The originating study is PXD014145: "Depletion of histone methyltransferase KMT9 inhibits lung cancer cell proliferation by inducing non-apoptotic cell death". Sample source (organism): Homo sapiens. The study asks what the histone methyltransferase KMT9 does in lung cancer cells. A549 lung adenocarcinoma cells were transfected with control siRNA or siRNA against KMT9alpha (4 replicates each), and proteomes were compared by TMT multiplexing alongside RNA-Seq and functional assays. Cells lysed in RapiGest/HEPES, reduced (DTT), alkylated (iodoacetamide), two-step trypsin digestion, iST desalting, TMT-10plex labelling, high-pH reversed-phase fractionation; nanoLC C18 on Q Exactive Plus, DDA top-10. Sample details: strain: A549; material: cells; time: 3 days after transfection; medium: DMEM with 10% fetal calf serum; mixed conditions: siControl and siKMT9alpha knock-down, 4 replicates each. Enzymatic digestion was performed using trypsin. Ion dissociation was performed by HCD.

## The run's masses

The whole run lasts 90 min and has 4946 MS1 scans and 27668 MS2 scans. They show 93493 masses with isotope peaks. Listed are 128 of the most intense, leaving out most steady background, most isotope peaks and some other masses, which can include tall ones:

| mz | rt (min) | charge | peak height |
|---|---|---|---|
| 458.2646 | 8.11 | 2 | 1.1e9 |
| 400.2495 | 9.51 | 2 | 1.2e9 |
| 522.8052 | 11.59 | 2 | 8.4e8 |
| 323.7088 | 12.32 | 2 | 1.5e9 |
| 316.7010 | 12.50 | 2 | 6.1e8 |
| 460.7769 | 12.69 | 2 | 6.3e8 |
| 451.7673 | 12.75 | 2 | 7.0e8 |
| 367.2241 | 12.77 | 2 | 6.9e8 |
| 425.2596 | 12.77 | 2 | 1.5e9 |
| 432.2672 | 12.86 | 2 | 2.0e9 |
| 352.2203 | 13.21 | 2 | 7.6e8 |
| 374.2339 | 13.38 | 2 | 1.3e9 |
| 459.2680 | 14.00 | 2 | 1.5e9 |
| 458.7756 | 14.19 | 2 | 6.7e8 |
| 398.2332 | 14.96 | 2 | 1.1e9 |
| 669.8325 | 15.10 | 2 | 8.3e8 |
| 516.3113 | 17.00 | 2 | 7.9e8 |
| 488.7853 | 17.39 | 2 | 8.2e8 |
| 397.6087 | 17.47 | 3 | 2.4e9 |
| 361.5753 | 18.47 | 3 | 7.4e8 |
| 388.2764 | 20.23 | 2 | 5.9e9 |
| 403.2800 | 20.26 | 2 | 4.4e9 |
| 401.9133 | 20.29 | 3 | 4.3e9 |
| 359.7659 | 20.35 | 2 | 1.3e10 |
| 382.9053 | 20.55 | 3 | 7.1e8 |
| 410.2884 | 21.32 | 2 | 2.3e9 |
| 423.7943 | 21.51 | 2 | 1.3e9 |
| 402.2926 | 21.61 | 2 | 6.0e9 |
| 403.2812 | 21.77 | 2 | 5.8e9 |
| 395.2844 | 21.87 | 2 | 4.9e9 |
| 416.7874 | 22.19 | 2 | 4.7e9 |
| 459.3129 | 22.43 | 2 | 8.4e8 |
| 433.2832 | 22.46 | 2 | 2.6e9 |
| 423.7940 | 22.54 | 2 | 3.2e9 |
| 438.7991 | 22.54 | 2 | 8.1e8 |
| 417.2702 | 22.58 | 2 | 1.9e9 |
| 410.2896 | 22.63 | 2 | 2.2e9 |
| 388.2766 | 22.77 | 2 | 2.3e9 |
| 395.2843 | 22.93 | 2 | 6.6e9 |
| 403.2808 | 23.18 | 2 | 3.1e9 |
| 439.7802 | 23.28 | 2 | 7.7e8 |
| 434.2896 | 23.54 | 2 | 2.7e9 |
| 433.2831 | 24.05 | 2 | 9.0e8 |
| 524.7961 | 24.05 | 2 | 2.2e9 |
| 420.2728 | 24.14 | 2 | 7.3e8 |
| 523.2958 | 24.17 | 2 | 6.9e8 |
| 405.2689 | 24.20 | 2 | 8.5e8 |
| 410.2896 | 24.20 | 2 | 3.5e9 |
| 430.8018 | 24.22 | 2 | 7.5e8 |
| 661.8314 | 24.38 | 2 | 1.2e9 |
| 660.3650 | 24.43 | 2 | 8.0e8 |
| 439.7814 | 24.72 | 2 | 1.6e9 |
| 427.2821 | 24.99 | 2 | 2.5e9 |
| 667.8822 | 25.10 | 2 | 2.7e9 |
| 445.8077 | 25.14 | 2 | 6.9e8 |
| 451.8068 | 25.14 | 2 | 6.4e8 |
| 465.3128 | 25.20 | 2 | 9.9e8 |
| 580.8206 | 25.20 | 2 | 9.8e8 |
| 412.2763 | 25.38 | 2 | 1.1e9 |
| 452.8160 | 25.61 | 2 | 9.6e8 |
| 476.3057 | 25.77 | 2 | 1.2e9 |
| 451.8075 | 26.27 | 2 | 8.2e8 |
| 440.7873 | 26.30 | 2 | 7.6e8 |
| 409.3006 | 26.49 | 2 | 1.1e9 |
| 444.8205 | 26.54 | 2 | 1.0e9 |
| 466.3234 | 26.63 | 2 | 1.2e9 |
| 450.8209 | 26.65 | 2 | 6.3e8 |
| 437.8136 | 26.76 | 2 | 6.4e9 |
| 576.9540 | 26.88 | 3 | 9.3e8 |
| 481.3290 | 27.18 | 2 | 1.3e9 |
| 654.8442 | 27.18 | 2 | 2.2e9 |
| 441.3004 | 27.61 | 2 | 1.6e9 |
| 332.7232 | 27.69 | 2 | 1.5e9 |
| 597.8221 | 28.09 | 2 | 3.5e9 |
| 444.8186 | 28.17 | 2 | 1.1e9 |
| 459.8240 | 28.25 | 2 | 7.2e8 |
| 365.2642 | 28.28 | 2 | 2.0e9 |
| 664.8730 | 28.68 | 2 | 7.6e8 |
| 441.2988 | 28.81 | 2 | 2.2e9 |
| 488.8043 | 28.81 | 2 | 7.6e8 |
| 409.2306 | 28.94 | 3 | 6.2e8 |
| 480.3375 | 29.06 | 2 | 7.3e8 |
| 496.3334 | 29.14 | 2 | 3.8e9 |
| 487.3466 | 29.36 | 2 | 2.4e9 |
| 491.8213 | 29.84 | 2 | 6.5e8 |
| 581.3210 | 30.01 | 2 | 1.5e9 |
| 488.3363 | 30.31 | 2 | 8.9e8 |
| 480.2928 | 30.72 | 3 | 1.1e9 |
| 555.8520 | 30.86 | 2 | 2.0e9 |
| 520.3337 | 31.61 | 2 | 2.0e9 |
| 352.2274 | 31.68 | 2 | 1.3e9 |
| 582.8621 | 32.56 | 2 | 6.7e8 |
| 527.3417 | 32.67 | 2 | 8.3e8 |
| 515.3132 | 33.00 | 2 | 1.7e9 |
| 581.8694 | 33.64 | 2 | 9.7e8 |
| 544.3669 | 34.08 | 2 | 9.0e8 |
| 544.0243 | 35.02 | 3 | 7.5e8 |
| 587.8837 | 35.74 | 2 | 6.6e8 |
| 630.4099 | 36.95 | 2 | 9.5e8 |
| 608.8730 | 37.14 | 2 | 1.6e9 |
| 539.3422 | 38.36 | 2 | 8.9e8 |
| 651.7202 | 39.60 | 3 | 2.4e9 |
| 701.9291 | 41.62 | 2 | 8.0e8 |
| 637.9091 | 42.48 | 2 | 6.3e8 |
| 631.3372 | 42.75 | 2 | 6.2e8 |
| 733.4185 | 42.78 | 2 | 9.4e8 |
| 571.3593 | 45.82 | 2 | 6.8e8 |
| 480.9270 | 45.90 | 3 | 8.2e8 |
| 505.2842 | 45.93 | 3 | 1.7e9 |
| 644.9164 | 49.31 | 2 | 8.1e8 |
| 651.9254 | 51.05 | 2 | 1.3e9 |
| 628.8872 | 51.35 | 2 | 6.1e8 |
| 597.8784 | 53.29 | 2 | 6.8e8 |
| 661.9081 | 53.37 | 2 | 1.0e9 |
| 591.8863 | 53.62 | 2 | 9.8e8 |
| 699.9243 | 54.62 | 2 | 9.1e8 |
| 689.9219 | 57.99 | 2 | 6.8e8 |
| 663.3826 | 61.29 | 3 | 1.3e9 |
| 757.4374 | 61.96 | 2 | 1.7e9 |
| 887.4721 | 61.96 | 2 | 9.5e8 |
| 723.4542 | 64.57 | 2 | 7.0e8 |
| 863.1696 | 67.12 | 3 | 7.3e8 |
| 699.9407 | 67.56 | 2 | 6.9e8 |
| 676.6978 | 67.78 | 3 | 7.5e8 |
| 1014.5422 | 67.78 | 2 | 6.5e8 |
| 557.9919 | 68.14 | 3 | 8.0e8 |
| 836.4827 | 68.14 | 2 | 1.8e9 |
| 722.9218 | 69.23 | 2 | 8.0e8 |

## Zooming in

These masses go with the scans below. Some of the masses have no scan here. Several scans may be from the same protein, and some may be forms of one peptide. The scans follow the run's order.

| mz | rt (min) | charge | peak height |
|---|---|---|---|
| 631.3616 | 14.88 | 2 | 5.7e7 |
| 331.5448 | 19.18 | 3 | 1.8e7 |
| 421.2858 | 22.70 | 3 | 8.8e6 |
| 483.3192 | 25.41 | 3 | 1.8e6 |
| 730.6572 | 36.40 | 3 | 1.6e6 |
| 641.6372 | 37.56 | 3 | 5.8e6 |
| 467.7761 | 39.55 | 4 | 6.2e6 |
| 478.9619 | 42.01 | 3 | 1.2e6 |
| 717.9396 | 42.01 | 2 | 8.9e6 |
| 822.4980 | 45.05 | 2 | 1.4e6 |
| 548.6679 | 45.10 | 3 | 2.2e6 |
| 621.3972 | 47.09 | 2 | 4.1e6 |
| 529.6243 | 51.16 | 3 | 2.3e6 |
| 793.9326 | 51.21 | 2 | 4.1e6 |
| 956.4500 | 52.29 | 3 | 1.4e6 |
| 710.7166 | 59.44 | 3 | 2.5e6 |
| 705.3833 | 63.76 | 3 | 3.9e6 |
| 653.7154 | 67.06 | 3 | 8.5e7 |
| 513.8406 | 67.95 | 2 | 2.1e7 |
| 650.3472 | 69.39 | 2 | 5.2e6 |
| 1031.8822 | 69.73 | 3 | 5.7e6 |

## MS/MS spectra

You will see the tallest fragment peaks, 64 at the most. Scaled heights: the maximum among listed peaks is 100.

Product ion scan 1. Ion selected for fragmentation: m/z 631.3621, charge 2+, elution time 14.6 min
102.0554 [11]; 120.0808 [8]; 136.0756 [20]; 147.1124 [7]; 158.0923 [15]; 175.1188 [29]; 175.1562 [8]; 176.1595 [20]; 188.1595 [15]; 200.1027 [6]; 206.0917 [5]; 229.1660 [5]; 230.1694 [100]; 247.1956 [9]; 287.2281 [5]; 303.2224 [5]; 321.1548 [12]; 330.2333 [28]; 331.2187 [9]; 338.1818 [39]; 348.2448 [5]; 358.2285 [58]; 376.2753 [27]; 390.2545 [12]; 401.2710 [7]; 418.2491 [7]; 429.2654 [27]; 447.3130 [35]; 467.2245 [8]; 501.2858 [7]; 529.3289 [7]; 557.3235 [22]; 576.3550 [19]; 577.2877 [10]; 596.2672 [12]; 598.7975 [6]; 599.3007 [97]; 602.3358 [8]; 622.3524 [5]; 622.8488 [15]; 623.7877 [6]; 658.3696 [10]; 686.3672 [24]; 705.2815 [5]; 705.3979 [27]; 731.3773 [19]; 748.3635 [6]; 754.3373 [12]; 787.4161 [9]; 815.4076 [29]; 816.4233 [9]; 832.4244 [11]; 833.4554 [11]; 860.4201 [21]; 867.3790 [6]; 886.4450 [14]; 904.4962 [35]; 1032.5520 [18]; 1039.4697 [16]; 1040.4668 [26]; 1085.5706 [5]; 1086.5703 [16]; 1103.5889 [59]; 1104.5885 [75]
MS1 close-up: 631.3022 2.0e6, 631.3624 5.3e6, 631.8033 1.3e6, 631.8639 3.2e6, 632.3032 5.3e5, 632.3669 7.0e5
Proposed peptides: {"[TMT6plex]-QAQEEAK[TMT6plex]": "99%"}
Fragment assignments: 102.0554: imm(E); 230.1694: whole tag; 330.2333: a1; 358.2285: b1; 376.2753: y1; 401.2710: a2; 429.2654: b2; 447.3130: y2; 529.3289: a3; 557.3235: b3; 576.3550: y3; 622.3524: parent-18^2; 622.8488: parent-17^2; 658.3696: a4; 686.3672: b4; 705.3979: y4; 787.4161: a5; 815.4076: b5; 816.4233: y5-17; 833.4554: y5; 886.4450: b6; 904.4962: y6

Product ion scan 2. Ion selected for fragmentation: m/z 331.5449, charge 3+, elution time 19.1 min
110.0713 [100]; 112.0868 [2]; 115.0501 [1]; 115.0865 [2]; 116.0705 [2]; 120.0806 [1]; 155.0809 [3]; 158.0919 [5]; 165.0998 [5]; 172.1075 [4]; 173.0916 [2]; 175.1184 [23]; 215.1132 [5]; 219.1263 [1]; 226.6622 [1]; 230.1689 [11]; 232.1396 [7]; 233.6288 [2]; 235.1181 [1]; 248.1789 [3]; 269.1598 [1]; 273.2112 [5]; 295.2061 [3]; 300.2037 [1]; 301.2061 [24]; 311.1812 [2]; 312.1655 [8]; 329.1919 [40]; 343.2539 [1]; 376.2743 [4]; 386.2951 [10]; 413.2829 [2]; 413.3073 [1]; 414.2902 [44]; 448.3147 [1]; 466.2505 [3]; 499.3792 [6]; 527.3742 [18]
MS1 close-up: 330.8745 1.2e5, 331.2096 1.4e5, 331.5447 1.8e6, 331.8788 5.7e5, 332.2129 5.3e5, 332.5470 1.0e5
Proposed peptides: {"[TMT6plex]-ALLHPGR": "99%"}
Fragment assignments: 110.0713: imm(H); 112.0868: imm(R-17); 155.0809: internal PG; 158.0919: y1-17; 165.0998: y3^2; 175.1184: y1; 215.1132: y2-17; 230.1689: whole tag; 232.1396: y2; 233.6288: y4^2; 235.1181: internal HP; 273.2112: a1; 301.2061: b1; 311.1812: y3-18; 312.1655: y3-17; 329.1919: y3; 386.2951: a2; 414.2902: b2; 466.2505: y4; 499.3792: a3; 527.3742: b3

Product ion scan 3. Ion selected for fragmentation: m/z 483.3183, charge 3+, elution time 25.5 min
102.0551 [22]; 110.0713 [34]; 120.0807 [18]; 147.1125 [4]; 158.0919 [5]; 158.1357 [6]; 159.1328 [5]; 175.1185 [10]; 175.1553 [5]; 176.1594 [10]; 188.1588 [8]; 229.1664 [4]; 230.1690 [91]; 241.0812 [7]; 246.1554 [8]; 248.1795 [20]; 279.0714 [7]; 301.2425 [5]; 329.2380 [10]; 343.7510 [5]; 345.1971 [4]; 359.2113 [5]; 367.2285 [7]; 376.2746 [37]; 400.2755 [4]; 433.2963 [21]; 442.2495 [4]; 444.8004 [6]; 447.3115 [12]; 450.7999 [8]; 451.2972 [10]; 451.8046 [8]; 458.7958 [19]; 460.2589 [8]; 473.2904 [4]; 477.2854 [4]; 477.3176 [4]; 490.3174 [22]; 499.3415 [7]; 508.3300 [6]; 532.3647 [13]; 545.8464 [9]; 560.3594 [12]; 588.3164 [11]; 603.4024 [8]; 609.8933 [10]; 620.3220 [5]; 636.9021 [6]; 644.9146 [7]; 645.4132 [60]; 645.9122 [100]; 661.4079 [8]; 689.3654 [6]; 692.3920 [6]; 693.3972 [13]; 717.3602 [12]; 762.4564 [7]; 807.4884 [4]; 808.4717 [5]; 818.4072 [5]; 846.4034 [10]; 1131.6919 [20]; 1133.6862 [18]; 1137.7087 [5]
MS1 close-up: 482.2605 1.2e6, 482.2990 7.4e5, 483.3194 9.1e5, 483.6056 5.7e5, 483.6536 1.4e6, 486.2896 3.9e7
Proposed peptides: {"[TMT6plex]-VK[TMT6plex]TEVGK[TMT6plex]": "99%"}
Fragment assignments: 102.0551: imm(E); 230.1690: whole tag; 301.2425: a1; 329.2380: b1; 343.7510: b2^2; 376.2746: y1; 433.2963: y2; 458.7958: b4^2; 477.3176: parent-18^3; 508.3300: b5^2; 532.3647: y3; 560.3594: y6^2; 661.4079: y4; 762.4564: y5

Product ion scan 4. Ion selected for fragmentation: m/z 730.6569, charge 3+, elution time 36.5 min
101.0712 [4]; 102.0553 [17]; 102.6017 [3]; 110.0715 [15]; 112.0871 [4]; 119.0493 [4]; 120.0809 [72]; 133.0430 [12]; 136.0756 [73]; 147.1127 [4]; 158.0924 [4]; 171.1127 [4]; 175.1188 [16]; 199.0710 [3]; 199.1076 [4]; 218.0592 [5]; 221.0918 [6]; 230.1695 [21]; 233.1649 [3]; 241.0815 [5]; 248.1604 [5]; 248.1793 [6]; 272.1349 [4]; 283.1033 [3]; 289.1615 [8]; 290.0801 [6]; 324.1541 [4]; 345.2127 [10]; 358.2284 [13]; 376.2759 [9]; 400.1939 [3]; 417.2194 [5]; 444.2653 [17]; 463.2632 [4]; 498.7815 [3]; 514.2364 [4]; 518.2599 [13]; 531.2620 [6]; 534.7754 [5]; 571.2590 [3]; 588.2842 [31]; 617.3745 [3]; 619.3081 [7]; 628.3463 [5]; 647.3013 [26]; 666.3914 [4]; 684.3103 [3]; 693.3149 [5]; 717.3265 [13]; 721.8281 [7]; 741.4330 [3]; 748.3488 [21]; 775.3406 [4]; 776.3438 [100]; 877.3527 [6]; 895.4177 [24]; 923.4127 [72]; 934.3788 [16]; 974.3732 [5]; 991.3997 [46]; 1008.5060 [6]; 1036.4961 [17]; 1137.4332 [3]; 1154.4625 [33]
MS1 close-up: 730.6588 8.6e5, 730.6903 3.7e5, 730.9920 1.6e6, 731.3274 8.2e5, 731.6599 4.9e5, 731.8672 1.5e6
Proposed peptides: {"[TMT6plex]-QC[Carbamidomethyl]EEFIYGGC[Carbamidomethyl]EGNQNR": "99%"}
Fragment assignments: 101.0712: imm(Q); 102.0553: imm(E); 112.0871: imm(R-17); 120.0809: imm(F); 133.0430: imm(C(cam)); 136.0756: imm(Y); 158.0924: y1-17; 175.1188: y1; 218.0592: internal GC[Carbamidomethyl]; 221.0918: internal YG; 230.1695: whole tag; 272.1349: y2-17; 289.1615: y2; 290.0801: internal C[Carbamidomethyl]E; 358.2284: b1; 400.1939: y3-17; 417.2194: y3; 514.2364: y4-17; 518.2599: b2; 531.2620: y4; 571.2590: y5-17; 588.2842: y5; 619.3081: a3; 647.3013: b3; 717.3265: y6; 748.3488: a4; 776.3438: b4; 877.3527: y7; 895.4177: a5; 923.4127: b5; 934.3788: y8; 974.3732: y9-17; 991.3997: y9; 1008.5060: a6; 1036.4961: b6; 1137.4332: y10-17; 1154.4625: y10

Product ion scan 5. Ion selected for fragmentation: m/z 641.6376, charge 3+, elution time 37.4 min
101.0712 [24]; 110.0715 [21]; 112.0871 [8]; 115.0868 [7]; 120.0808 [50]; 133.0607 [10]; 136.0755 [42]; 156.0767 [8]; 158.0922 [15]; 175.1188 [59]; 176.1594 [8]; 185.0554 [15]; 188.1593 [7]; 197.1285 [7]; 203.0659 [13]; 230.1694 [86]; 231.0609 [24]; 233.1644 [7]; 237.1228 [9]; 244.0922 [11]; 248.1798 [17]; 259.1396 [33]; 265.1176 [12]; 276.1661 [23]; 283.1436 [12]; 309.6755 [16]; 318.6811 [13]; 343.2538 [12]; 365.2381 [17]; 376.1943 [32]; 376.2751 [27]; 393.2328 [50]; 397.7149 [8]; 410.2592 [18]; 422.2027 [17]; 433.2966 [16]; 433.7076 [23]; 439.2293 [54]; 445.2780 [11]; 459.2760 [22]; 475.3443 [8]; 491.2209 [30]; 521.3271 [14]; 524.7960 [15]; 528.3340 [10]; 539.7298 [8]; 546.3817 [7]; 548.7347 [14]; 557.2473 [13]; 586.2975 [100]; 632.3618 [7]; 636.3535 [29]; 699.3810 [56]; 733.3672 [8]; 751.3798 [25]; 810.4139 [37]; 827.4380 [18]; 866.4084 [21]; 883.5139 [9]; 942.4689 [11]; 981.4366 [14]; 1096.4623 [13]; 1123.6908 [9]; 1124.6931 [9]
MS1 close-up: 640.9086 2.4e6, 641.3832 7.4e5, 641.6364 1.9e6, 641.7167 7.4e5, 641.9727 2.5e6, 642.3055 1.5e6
Proposed peptides: {"YK[TMT6plex]DDDDDQLFYTR": "99%"}
Fragment assignments: 101.0712: imm(Q); 112.0871: imm(R-17); 120.0808: imm(F); 136.0755: imm(Y); 158.0922: y1-17; 175.1188: y1; 203.0659: internal DD-28; 230.1694: whole tag; 231.0609: internal DD; 237.1228: internal YT-28; 244.0922: internal DQ; 259.1396: y2-17; 265.1176: internal YT; 276.1661: y2; 309.6755: b3-18^2; 318.6811: b3^2; 376.1943: b4^2; 422.2027: y3-17; 433.7076: b5^2; 439.2293: y3; 491.2209: b6^2; 521.3271: b2; 539.7298: b7-18^2; 548.7347: b7^2; 586.2975: y4; 636.3535: b3; 699.3810: y5; 733.3672: b4-18; 751.3798: b4; 810.4139: y6-17; 827.4380: y6; 866.4084: b5; 942.4689: y7; 981.4366: b6; 1096.4623: b7

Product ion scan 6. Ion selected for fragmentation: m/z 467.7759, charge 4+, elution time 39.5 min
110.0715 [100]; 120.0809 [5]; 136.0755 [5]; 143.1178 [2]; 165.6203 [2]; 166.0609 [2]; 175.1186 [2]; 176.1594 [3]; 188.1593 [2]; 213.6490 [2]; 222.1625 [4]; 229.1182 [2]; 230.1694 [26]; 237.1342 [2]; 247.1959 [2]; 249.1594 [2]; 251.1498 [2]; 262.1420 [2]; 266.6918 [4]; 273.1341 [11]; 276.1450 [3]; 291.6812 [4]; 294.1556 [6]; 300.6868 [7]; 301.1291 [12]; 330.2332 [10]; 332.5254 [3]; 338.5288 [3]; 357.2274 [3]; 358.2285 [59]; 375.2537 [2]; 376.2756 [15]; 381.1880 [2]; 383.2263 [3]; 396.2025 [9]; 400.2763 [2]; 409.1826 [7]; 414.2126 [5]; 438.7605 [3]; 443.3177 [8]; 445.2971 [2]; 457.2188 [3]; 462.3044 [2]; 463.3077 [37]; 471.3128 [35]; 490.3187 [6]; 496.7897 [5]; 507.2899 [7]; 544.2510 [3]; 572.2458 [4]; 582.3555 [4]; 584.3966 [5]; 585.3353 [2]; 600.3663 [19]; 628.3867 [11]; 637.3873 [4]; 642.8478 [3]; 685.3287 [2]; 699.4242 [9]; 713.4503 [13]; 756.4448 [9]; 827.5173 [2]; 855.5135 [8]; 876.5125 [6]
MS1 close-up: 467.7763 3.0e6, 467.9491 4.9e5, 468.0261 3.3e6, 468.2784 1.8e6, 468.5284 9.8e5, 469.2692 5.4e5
Proposed peptides: {"[TMT6plex]-QILDGVHYLHSK[TMT6plex]": "99%"}
Fragment assignments: 110.0715: imm(H); 136.0755: imm(Y); 229.1182: internal LD; 230.1694: whole tag; 237.1342: internal VH; 251.1498: internal LH; 273.1341: internal HY-28; 291.6812: y3-18^2; 294.1556: internal GVH; 300.6868: y3^2; 301.1291: internal HY; 330.2332: a1; 338.5288: y6^3; 357.2274: y4^2; 358.2285: b1; 376.2756: y1; 409.1826: internal DGVH; 414.2126: internal HYL; 438.7605: y5^2; 443.3177: a2; 445.2971: y2-18; 457.2188: internal GVHY; 463.3077: y2; 471.3128: b2; 496.7897: b7^2; 507.2899: y6^2; 582.3555: y3-18; 584.3966: b3; 585.3353: y8^2; 600.3663: y3; 642.8478: y9^2; 699.4242: b4; 713.4503: y4; 756.4448: b5; 827.5173: a6; 855.5135: b6; 876.5125: y5

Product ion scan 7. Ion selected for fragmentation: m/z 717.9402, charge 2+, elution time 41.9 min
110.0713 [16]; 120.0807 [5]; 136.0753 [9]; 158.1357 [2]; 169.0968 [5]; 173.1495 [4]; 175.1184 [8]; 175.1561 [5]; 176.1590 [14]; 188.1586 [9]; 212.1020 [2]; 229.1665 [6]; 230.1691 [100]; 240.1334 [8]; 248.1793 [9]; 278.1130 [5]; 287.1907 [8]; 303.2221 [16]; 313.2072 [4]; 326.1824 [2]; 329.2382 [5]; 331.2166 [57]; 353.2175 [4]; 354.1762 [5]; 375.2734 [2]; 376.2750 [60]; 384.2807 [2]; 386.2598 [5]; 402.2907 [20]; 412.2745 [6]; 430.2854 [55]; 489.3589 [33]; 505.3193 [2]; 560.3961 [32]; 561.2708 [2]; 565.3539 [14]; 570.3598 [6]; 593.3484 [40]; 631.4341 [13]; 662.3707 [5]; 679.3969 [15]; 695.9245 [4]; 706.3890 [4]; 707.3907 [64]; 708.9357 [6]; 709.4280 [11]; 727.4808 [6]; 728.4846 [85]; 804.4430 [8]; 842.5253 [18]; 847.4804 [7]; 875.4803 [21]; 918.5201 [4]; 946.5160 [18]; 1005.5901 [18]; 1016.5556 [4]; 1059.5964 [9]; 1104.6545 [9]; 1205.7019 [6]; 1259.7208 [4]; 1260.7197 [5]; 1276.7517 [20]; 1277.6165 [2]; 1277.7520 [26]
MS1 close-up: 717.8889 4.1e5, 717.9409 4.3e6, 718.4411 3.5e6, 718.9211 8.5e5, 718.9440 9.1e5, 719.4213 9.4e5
Proposed peptides: {"[TMT6plex]-TVYNPAALK[TMT6plex]": "99%"}
Fragment assignments: 136.0753: imm(Y); 169.0968: internal PA; 212.1020: internal NP; 230.1691: whole tag; 240.1334: internal PAA; 278.1130: internal YN; 303.2221: a1; 331.2166: b1; 353.2175: internal PAAL; 354.1762: internal NPAA; 376.2750: y1; 402.2907: a2; 412.2745: b2-18; 430.2854: b2; 489.3589: y2; 560.3961: y3; 565.3539: a3; 593.3484: b3; 631.4341: y4; 679.3969: a4; 707.3907: b4; 708.9357: parent-18^2; 709.4280: parent-17^2; 728.4846: y5; 804.4430: b5; 842.5253: y6; 847.4804: a6; 875.4803: b6; 918.5201: a7; 946.5160: b7; 1005.5901: y7; 1059.5964: b8; 1104.6545: y8

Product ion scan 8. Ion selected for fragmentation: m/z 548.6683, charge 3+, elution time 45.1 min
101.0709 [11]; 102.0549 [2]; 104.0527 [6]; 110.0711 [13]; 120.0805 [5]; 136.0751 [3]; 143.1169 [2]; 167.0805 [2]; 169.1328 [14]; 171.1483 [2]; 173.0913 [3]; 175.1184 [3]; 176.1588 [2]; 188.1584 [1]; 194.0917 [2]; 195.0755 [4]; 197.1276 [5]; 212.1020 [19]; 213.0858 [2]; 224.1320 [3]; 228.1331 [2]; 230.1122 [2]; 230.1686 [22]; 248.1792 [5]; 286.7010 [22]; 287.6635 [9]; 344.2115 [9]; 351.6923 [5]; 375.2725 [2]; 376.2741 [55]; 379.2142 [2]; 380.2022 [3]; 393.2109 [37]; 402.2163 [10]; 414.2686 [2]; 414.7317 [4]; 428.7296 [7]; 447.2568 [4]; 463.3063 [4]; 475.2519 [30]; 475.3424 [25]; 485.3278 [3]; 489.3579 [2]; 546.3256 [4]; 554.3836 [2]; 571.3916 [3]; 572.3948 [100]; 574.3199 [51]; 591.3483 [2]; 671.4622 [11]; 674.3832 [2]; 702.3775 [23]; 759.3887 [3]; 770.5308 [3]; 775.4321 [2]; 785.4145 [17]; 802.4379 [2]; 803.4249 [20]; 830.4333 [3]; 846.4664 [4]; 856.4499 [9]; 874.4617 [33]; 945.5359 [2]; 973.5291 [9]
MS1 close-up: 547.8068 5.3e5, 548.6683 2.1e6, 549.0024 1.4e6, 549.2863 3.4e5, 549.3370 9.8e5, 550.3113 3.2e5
Proposed peptides: {"[TMT6plex]-NMVQTAVVPVK[TMT6plex]": "99%"}
Fragment assignments: 101.0709: imm(Q); 104.0527: imm(M); 169.1328: internal VP-28; 173.0913: internal TA; 197.1276: internal VP; 212.1020: internal QT-18; 228.1331: internal VQ; 230.1122: internal QT; 230.1686: whole tag; 286.7010: y3^2; 344.2115: b1; 376.2741: y1; 447.2568: a2; 475.2519: b2; 475.3424: y2; 546.3256: a3; 554.3836: y3-18; 572.3948: y3; 574.3199: b3; 671.4622: y4; 674.3832: a4; 702.3775: b4; 770.5308: y5; 775.4321: a5; 785.4145: b5-18; 803.4249: b5; 846.4664: a6; 856.4499: b6-18; 874.4617: b6; 945.5359: a7; 973.5291: b7

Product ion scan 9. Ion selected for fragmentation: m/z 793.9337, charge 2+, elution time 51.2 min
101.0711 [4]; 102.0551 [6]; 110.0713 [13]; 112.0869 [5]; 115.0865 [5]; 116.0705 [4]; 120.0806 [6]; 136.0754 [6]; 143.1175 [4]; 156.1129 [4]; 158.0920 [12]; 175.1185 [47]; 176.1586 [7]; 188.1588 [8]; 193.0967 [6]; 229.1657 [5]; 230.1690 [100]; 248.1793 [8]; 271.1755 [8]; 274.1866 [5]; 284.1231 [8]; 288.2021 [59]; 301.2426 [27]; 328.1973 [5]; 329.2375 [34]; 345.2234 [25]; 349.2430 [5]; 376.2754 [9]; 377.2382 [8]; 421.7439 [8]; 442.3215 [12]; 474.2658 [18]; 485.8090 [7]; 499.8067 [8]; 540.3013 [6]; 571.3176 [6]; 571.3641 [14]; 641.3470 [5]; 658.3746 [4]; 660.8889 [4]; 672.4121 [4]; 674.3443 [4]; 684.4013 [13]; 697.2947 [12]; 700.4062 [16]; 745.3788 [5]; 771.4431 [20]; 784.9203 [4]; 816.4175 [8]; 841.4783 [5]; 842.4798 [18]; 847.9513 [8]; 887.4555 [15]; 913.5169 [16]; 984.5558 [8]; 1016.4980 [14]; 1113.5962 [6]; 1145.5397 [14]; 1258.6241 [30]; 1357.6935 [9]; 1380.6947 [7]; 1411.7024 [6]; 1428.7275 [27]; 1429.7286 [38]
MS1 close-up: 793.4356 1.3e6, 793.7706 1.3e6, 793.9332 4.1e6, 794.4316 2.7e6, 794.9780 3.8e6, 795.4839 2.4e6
Proposed peptides: {"[TMT6plex]-VLEEAAAAEEGLR": "99%"}
Fragment assignments: 102.0551: imm(E); 112.0869: imm(R-17); 158.0920: y1-17; 175.1185: y1; 230.1690: whole tag; 271.1755: y2-17; 288.2021: y2; 301.2426: a1; 328.1973: y3-17; 329.2375: b1; 345.2234: y3; 442.3215: b2; 474.2658: y4; 571.3641: b3; 672.4121: a4; 674.3443: y6; 700.4062: b4; 745.3788: y7; 771.4431: b5; 784.9203: parent-18^2; 816.4175: y8; 842.4798: b6; 887.4555: y9; 913.5169: b7; 984.5558: b8; 1016.4980: y10; 1113.5962: b9; 1145.5397: y11; 1258.6241: y12

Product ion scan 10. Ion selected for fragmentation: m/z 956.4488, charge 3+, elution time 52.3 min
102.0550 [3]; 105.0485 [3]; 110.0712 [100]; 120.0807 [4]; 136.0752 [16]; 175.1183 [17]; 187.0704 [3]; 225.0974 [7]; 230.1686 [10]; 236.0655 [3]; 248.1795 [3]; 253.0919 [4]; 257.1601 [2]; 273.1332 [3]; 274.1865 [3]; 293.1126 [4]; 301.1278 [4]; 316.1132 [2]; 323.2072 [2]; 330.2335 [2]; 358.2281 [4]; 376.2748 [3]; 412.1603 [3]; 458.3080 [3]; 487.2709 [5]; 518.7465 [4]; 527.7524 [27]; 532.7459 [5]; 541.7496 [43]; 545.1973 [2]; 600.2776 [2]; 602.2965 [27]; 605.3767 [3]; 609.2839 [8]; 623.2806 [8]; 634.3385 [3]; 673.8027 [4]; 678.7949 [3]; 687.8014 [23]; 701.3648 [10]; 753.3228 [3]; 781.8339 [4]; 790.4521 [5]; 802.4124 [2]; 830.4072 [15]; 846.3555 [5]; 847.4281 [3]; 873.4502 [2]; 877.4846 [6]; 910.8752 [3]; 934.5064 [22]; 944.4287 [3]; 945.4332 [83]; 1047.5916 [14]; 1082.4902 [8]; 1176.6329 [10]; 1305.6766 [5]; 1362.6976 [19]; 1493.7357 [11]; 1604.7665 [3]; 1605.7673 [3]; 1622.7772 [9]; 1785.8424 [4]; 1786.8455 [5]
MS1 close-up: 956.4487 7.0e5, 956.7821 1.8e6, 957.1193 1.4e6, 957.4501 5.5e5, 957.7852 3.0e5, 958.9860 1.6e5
Proposed peptides: {"[TMT6plex]-QEDVEDHYEMGEELGSGQFAIVR": "99%"}
Fragment assignments: 102.0550: imm(E); 110.0712: imm(H); 120.0807: imm(F); 136.0752: imm(Y); 175.1183: y1; 187.0704: internal GE; 225.0974: internal DH-28; 230.1686: whole tag; 253.0919: internal DH; 257.1601: y2-17; 273.1332: internal HY-28; 274.1865: y2; 293.1126: internal YE; 301.1278: internal HY; 316.1132: internal GEE; 330.2335: a1; 358.2281: b1; 458.3080: y4; 487.2709: b2; 532.7459: b7-18^2; 541.7496: b7^2; 545.1973: internal EDHY; 602.2965: b3; 605.3767: y5; 623.2806: b8^2; 678.7949: b9-18^2; 687.8014: b9^2; 701.3648: b4; 753.3228: b10^2; 781.8339: b11^2; 790.4521: y7; 802.4124: a5; 830.4072: b5; 846.3555: b12^2; 877.4846: y8; 910.8752: b13^2; 934.5064: y9; 945.4332: b6; 1047.5916: y10; 1082.4902: b7; 1176.6329: y11; 1305.6766: y12; 1362.6976: y13; 1493.7357: y14; 1604.7665: y15-18; 1605.7673: y15-18 iso1; 1622.7772: y15; 1785.8424: y16; 1786.8455: y16 iso1

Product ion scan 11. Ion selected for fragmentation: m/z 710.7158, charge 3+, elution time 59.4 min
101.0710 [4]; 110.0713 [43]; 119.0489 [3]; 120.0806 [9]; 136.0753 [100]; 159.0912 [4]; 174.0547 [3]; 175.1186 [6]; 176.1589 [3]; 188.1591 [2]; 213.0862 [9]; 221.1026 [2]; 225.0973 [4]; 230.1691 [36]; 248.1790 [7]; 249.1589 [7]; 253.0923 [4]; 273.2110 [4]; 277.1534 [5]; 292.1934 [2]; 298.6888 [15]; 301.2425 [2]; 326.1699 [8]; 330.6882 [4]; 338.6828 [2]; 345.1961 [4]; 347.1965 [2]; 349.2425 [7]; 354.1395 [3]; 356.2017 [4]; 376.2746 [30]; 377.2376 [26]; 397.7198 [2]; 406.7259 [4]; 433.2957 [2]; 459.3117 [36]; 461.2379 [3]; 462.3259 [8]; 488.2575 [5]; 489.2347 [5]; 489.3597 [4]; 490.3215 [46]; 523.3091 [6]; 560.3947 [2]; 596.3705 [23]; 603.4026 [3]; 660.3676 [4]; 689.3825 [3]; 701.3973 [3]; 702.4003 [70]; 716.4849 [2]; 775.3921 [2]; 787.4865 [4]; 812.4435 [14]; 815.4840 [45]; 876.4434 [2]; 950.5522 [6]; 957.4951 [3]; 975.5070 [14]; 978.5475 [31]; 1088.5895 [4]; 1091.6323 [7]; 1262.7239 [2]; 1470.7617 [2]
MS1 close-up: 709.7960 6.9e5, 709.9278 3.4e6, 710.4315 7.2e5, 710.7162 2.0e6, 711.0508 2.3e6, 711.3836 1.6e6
Proposed peptides: {"[TMT6plex]-FIPDIYIYTDHM[Oxidation]K[TMT6plex]": "99%"}
Fragment assignments: 110.0713: imm(H); 120.0806: imm(F); 136.0753: imm(Y); 213.0862: internal PD; 225.0973: internal DH-28; 230.1691: whole tag; 249.1589: internal IY-28; 253.0923: internal DH; 277.1534: internal IY; 298.6888: y3-64^2; 326.1699: internal IPD; 330.6882: y3^2; 349.2425: a1; 354.1395: internal TDH; 376.2746: y1; 377.2376: b1; 459.3117: y2-64; 462.3259: a2; 489.2347: internal PDIY; 490.3215: b2; 523.3091: y2; 596.3705: y3-64; 660.3676: y3; 689.3825: parent-64^3; 702.4003: b4; 775.3921: y4; 787.4865: a5; 812.4435: y5-64; 815.4840: b5; 876.4434: y5; 950.5522: a6; 975.5070: y6-64; 978.5475: b6; 1088.5895: y7-64; 1091.6323: b7; 1470.7617: b10

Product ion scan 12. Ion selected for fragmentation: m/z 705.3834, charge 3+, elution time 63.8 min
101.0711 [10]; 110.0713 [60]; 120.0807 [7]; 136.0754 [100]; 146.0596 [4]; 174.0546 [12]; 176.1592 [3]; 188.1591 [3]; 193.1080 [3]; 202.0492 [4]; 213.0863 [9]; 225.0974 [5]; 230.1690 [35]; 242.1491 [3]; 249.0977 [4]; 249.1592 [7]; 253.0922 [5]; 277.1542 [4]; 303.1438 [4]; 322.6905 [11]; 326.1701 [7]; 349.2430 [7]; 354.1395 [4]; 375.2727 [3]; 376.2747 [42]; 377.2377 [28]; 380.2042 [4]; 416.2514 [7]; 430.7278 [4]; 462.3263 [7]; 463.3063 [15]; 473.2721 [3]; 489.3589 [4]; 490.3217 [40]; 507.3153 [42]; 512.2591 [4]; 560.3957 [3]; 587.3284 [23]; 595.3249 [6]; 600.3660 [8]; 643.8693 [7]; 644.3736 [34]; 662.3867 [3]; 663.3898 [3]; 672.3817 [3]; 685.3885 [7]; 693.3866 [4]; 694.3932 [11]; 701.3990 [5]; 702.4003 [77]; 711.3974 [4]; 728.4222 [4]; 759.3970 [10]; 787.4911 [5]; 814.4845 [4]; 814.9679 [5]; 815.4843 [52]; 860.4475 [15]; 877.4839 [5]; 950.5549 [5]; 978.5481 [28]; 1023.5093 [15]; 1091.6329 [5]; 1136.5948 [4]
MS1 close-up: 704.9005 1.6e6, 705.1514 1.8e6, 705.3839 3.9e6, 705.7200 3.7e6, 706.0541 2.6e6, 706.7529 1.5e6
Against scan 11, this peptide measures about 16.00 Da lighter. Shared peaks include scan 11's b1, b2, b4, b5, b6, b7 and y1. Moved by the same mass, divided by the ion's charge: scan 11's y2 to 507.3153, y3 to 644.3736, y3^2 to 322.6905, y4 to 759.3970, y5 to 860.4475.
Proposed peptides: {"[TMT6plex]-FIPDIYIYTDHMK[TMT6plex]": "99%"}
Fragment assignments: 110.0713: imm(H); 120.0807: imm(F); 136.0754: imm(Y); 213.0863: internal PD; 225.0974: internal DH-28; 230.1690: whole tag; 249.1592: internal IY-28; 253.0922: internal DH; 277.1542: internal IY; 322.6905: y3^2; 326.1701: internal IPD; 349.2430: a1; 354.1395: internal TDH; 376.2747: y1; 377.2377: b1; 380.2042: y4^2; 430.7278: y5^2; 462.3263: a2; 490.3217: b2; 507.3153: y2; 512.2591: y6^2; 644.3736: y3; 702.4003: b4; 759.3970: y4; 787.4911: a5; 815.4843: b5; 860.4475: y5; 950.5549: a6; 978.5481: b6; 1023.5093: y6; 1091.6329: b7; 1136.5948: y7

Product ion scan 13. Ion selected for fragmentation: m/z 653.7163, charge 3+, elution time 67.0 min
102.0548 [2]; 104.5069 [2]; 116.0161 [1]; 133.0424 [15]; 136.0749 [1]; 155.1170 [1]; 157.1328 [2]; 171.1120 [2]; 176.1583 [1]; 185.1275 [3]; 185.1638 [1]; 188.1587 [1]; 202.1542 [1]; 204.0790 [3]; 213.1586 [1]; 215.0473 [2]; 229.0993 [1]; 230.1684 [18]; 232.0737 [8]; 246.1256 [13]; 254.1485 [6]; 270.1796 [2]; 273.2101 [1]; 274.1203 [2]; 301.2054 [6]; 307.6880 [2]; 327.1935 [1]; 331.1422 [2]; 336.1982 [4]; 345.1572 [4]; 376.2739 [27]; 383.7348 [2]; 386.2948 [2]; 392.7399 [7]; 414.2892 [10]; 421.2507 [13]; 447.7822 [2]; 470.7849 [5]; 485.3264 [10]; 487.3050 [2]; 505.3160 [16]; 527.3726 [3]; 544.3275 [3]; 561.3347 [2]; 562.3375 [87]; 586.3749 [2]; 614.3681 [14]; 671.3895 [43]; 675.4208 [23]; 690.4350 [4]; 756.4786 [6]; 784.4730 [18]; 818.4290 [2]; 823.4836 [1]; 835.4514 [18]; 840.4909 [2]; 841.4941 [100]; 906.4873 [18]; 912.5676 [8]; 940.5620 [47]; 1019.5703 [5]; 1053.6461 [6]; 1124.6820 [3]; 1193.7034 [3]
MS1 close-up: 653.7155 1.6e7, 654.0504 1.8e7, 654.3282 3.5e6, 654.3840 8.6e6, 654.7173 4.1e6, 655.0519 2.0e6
Proposed peptides: {"[TMT6plex]-GVDLGVAVILQSSDK[TMT6plex]": "65%"}
Fragment assignments: 230.1684: whole tag; 270.1796: internal LGV; 376.2739: y1; 586.3749: a4; 614.3681: b4; 671.3895: b5; 823.4836: b7-18; 841.4941: b7; 912.5676: a8; 940.5620: b8; 1053.6461: b9

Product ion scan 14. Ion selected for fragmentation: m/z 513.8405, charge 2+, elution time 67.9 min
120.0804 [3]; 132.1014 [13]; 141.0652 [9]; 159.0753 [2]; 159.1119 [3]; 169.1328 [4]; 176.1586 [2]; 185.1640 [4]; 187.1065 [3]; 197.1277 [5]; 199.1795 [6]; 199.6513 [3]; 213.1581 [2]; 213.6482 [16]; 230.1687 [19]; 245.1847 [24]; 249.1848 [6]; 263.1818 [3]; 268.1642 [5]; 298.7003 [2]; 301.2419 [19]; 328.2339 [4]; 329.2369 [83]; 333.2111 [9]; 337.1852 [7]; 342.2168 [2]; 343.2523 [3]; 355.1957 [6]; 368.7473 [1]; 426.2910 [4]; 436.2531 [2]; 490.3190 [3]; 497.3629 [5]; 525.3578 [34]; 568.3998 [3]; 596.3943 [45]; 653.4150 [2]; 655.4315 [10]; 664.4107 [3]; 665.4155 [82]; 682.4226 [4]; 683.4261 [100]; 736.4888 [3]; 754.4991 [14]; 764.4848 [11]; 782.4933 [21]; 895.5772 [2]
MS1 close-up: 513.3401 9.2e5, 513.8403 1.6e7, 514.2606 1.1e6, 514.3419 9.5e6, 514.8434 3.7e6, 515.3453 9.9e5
Proposed peptides: {"[TMT6plex]-VPVASVLI": "50%", "[TMT6plex]-VPVASVLL": "50%"}
I/L variants: identical fragment masses.
Fragment assignments (top candidate): 132.1014: y1; 141.0652: internal AS-18; 159.0753: internal AS; 159.1119: internal SV-28; 169.1328: internal PV-28; 185.1640: internal VL-28; 187.1065: internal SV; 197.1277: internal PV; 213.1581: internal VL; 230.1687: whole tag; 245.1847: y2; 268.1642: internal PVA; 301.2419: a1; 329.2369: b1; 355.1957: internal PVAS; 426.2910: b2; 497.3629: a3; 525.3578: b3; 568.3998: a4; 596.3943: b4; 655.4315: a5; 665.4155: b5-18; 683.4261: b5; 754.4991: a6; 764.4848: b6-18; 782.4933: b6; 895.5772: b7

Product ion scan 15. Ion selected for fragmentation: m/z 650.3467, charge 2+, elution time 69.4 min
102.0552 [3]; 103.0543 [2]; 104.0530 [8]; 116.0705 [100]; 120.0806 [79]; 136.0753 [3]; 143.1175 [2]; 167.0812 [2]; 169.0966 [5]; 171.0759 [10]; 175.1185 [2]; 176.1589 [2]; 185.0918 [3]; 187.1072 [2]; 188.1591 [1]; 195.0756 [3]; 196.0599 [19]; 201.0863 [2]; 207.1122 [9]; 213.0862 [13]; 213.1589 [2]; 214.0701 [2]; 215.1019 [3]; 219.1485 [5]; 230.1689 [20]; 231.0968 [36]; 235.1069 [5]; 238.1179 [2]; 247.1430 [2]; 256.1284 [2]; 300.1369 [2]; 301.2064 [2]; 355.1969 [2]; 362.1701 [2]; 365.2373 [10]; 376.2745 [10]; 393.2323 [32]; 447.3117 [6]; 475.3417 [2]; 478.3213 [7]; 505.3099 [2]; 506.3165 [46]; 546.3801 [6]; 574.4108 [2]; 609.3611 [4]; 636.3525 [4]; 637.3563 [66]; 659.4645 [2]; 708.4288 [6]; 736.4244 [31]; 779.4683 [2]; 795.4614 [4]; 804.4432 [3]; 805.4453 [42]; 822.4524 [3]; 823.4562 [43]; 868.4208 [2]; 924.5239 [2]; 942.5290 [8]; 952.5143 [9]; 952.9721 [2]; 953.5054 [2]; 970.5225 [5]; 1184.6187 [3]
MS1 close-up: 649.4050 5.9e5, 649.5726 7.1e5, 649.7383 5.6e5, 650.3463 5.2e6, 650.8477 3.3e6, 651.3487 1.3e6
Proposed peptides: {"[TMT6plex]-YIMVSFVDP": "99%"}
Fragment assignments: 104.0530: imm(M); 116.0705: y1; 120.0806: imm(F); 136.0753: imm(Y); 169.0966: internal VS-18; 187.1072: internal VS; 207.1122: internal SF-28; 213.0862: y2-18; 215.1019: internal VD; 219.1485: internal FV-28; 230.1689: whole tag; 231.0968: y2; 235.1069: internal SF; 247.1430: internal FV; 362.1701: internal FVD; 365.2373: a1; 393.2323: b1; 478.3213: a2; 506.3165: b2; 609.3611: a3; 637.3563: b3; 708.4288: a4; 736.4244: b4; 795.4614: a5; 805.4453: b5-18; 823.4562: b5; 942.5290: a6; 952.5143: b6-18; 970.5225: b6; 1184.6187: b8

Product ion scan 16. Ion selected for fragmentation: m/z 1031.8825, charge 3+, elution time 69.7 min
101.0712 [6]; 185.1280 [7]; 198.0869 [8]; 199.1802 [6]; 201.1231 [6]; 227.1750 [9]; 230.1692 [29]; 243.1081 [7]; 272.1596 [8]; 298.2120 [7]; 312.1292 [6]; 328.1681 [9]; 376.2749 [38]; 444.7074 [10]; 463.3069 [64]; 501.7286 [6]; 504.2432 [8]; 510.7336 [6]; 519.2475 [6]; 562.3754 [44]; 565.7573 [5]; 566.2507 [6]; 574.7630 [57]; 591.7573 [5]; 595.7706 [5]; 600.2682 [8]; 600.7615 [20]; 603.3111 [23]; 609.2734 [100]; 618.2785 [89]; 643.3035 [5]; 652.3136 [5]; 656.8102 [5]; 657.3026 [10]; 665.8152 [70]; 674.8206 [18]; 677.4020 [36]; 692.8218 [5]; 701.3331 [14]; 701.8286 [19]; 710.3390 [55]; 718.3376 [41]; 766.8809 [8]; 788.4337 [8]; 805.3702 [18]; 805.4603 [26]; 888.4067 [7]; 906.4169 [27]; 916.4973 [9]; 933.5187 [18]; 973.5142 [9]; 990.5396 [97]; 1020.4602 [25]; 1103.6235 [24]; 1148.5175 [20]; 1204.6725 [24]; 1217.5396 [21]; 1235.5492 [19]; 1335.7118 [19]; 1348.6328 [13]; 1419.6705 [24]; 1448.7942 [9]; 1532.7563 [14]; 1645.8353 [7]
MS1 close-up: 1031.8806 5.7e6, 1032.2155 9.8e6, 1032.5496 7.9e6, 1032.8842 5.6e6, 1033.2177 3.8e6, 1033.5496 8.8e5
Proposed peptides: {"[TMT6plex]-GGC[Carbamidomethyl]VDSTNQSLALLLMTLGQQDVSK[TMT6plex]": "99%"}
Fragment assignments: 101.0712: imm(Q); 185.1280: internal LA; 199.1802: internal LL-28; 201.1231: internal SL; 227.1750: internal LL; 230.1692: whole tag; 243.1081: internal NQ; 272.1596: internal SLA; 298.2120: internal LAL; 376.2749: y1; 463.3069: y2; 504.2432: b3; 562.3754: y3; 603.3111: b4; 677.4020: y4; 718.3376: b5; 788.4337: y5-17; 805.3702: b6; 805.4603: y5; 888.4067: b7-18; 906.4169: b7; 916.4973: y6-17; 933.5187: y6; 973.5142: y7-17; 990.5396: y7; 1020.4602: b8; 1103.6235: y8; 1148.5175: b9; 1204.6725: y9; 1217.5396: b10-18; 1235.5492: b10; 1335.7118: y10; 1348.6328: b11; 1419.6705: b12; 1448.7942: y11; 1532.7563: b13; 1645.8353: b14

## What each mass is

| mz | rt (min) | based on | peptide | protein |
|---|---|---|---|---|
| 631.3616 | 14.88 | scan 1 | [TMT6plex]-QAQEEAK[TMT6plex] | DAPK3 |
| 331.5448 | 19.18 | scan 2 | [TMT6plex]-ALLHPGR | PLOD3 |
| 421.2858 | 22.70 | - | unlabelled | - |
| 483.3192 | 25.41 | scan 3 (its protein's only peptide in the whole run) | [TMT6plex]-VK[TMT6plex]TEVGK[TMT6plex] | APPL2 (rests on one peptide) |
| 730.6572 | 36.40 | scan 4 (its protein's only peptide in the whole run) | [TMT6plex]-QC[Carbamidomethyl]EEFIYGGC[Carbamidomethyl]EGNQNR | TFPI (rests on one peptide) |
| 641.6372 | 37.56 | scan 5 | YK[TMT6plex]DDDDDQLFYTR | PLOD3 |
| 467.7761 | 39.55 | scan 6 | [TMT6plex]-QILDGVHYLHSK[TMT6plex] | DAPK3 |
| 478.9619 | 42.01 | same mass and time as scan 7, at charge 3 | [TMT6plex]-TVYNPAALK[TMT6plex] | RBM26 |
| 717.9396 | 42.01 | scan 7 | [TMT6plex]-TVYNPAALK[TMT6plex] | RBM26 |
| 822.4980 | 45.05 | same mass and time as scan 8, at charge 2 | [TMT6plex]-NMVQTAVVPVK[TMT6plex] | PPP1R8 |
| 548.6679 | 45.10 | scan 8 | [TMT6plex]-NMVQTAVVPVK[TMT6plex] | PPP1R8 |
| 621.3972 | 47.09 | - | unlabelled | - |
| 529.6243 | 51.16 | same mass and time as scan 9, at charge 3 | [TMT6plex]-VLEEAAAAEEGLR | DAPK3 |
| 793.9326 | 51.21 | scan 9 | [TMT6plex]-VLEEAAAAEEGLR | DAPK3 |
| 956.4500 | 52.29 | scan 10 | [TMT6plex]-QEDVEDHYEMGEELGSGQFAIVR | DAPK3 |
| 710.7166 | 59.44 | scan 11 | [TMT6plex]-FIPDIYIYTDHM[Oxidation]K[TMT6plex] | RCL1 |
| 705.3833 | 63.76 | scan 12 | [TMT6plex]-FIPDIYIYTDHMK[TMT6plex] | RCL1 |
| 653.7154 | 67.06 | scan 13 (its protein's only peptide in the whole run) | [TMT6plex]-GVDLGVAVILQSSDK[TMT6plex] (uncertain) | NUDT17, if the peptide is right (rests on one peptide) |
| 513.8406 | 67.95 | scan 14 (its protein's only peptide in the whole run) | [TMT6plex]-VPVASVLI (I or L uncertain) | UNC5CL (or a close relative) (rests on one peptide) |
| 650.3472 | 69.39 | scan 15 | [TMT6plex]-YIMVSFVDP | PLOD3 |
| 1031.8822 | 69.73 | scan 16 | [TMT6plex]-GGC[Carbamidomethyl]VDSTNQSLALLLMTLGQQDVSK[TMT6plex] | RCL1 |

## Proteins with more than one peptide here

- Scans 1, 6, 9 and 10: 4 peptides of Death-associated protein kinase 3 (DAPK3, O43293). These scans cover residues 6-28, 122-133, 328-340 and 394-400 of its 454 residues.
- Scans 2, 5 and 15: 3 peptides of Multifunctional procollagen lysine hydroxylase and glycosyltransferase LH3 (PLOD3, O60568). These scans cover residues 185-197, 708-714 and 730-738 of its 738 residues.
- Scans 11, 12 and 16: 2 peptides of RNA 3'-terminal phosphate cyclase-like protein (RCL1, Q9Y2P8). These scans cover residues 219-231 and 290-314 of its 373 residues.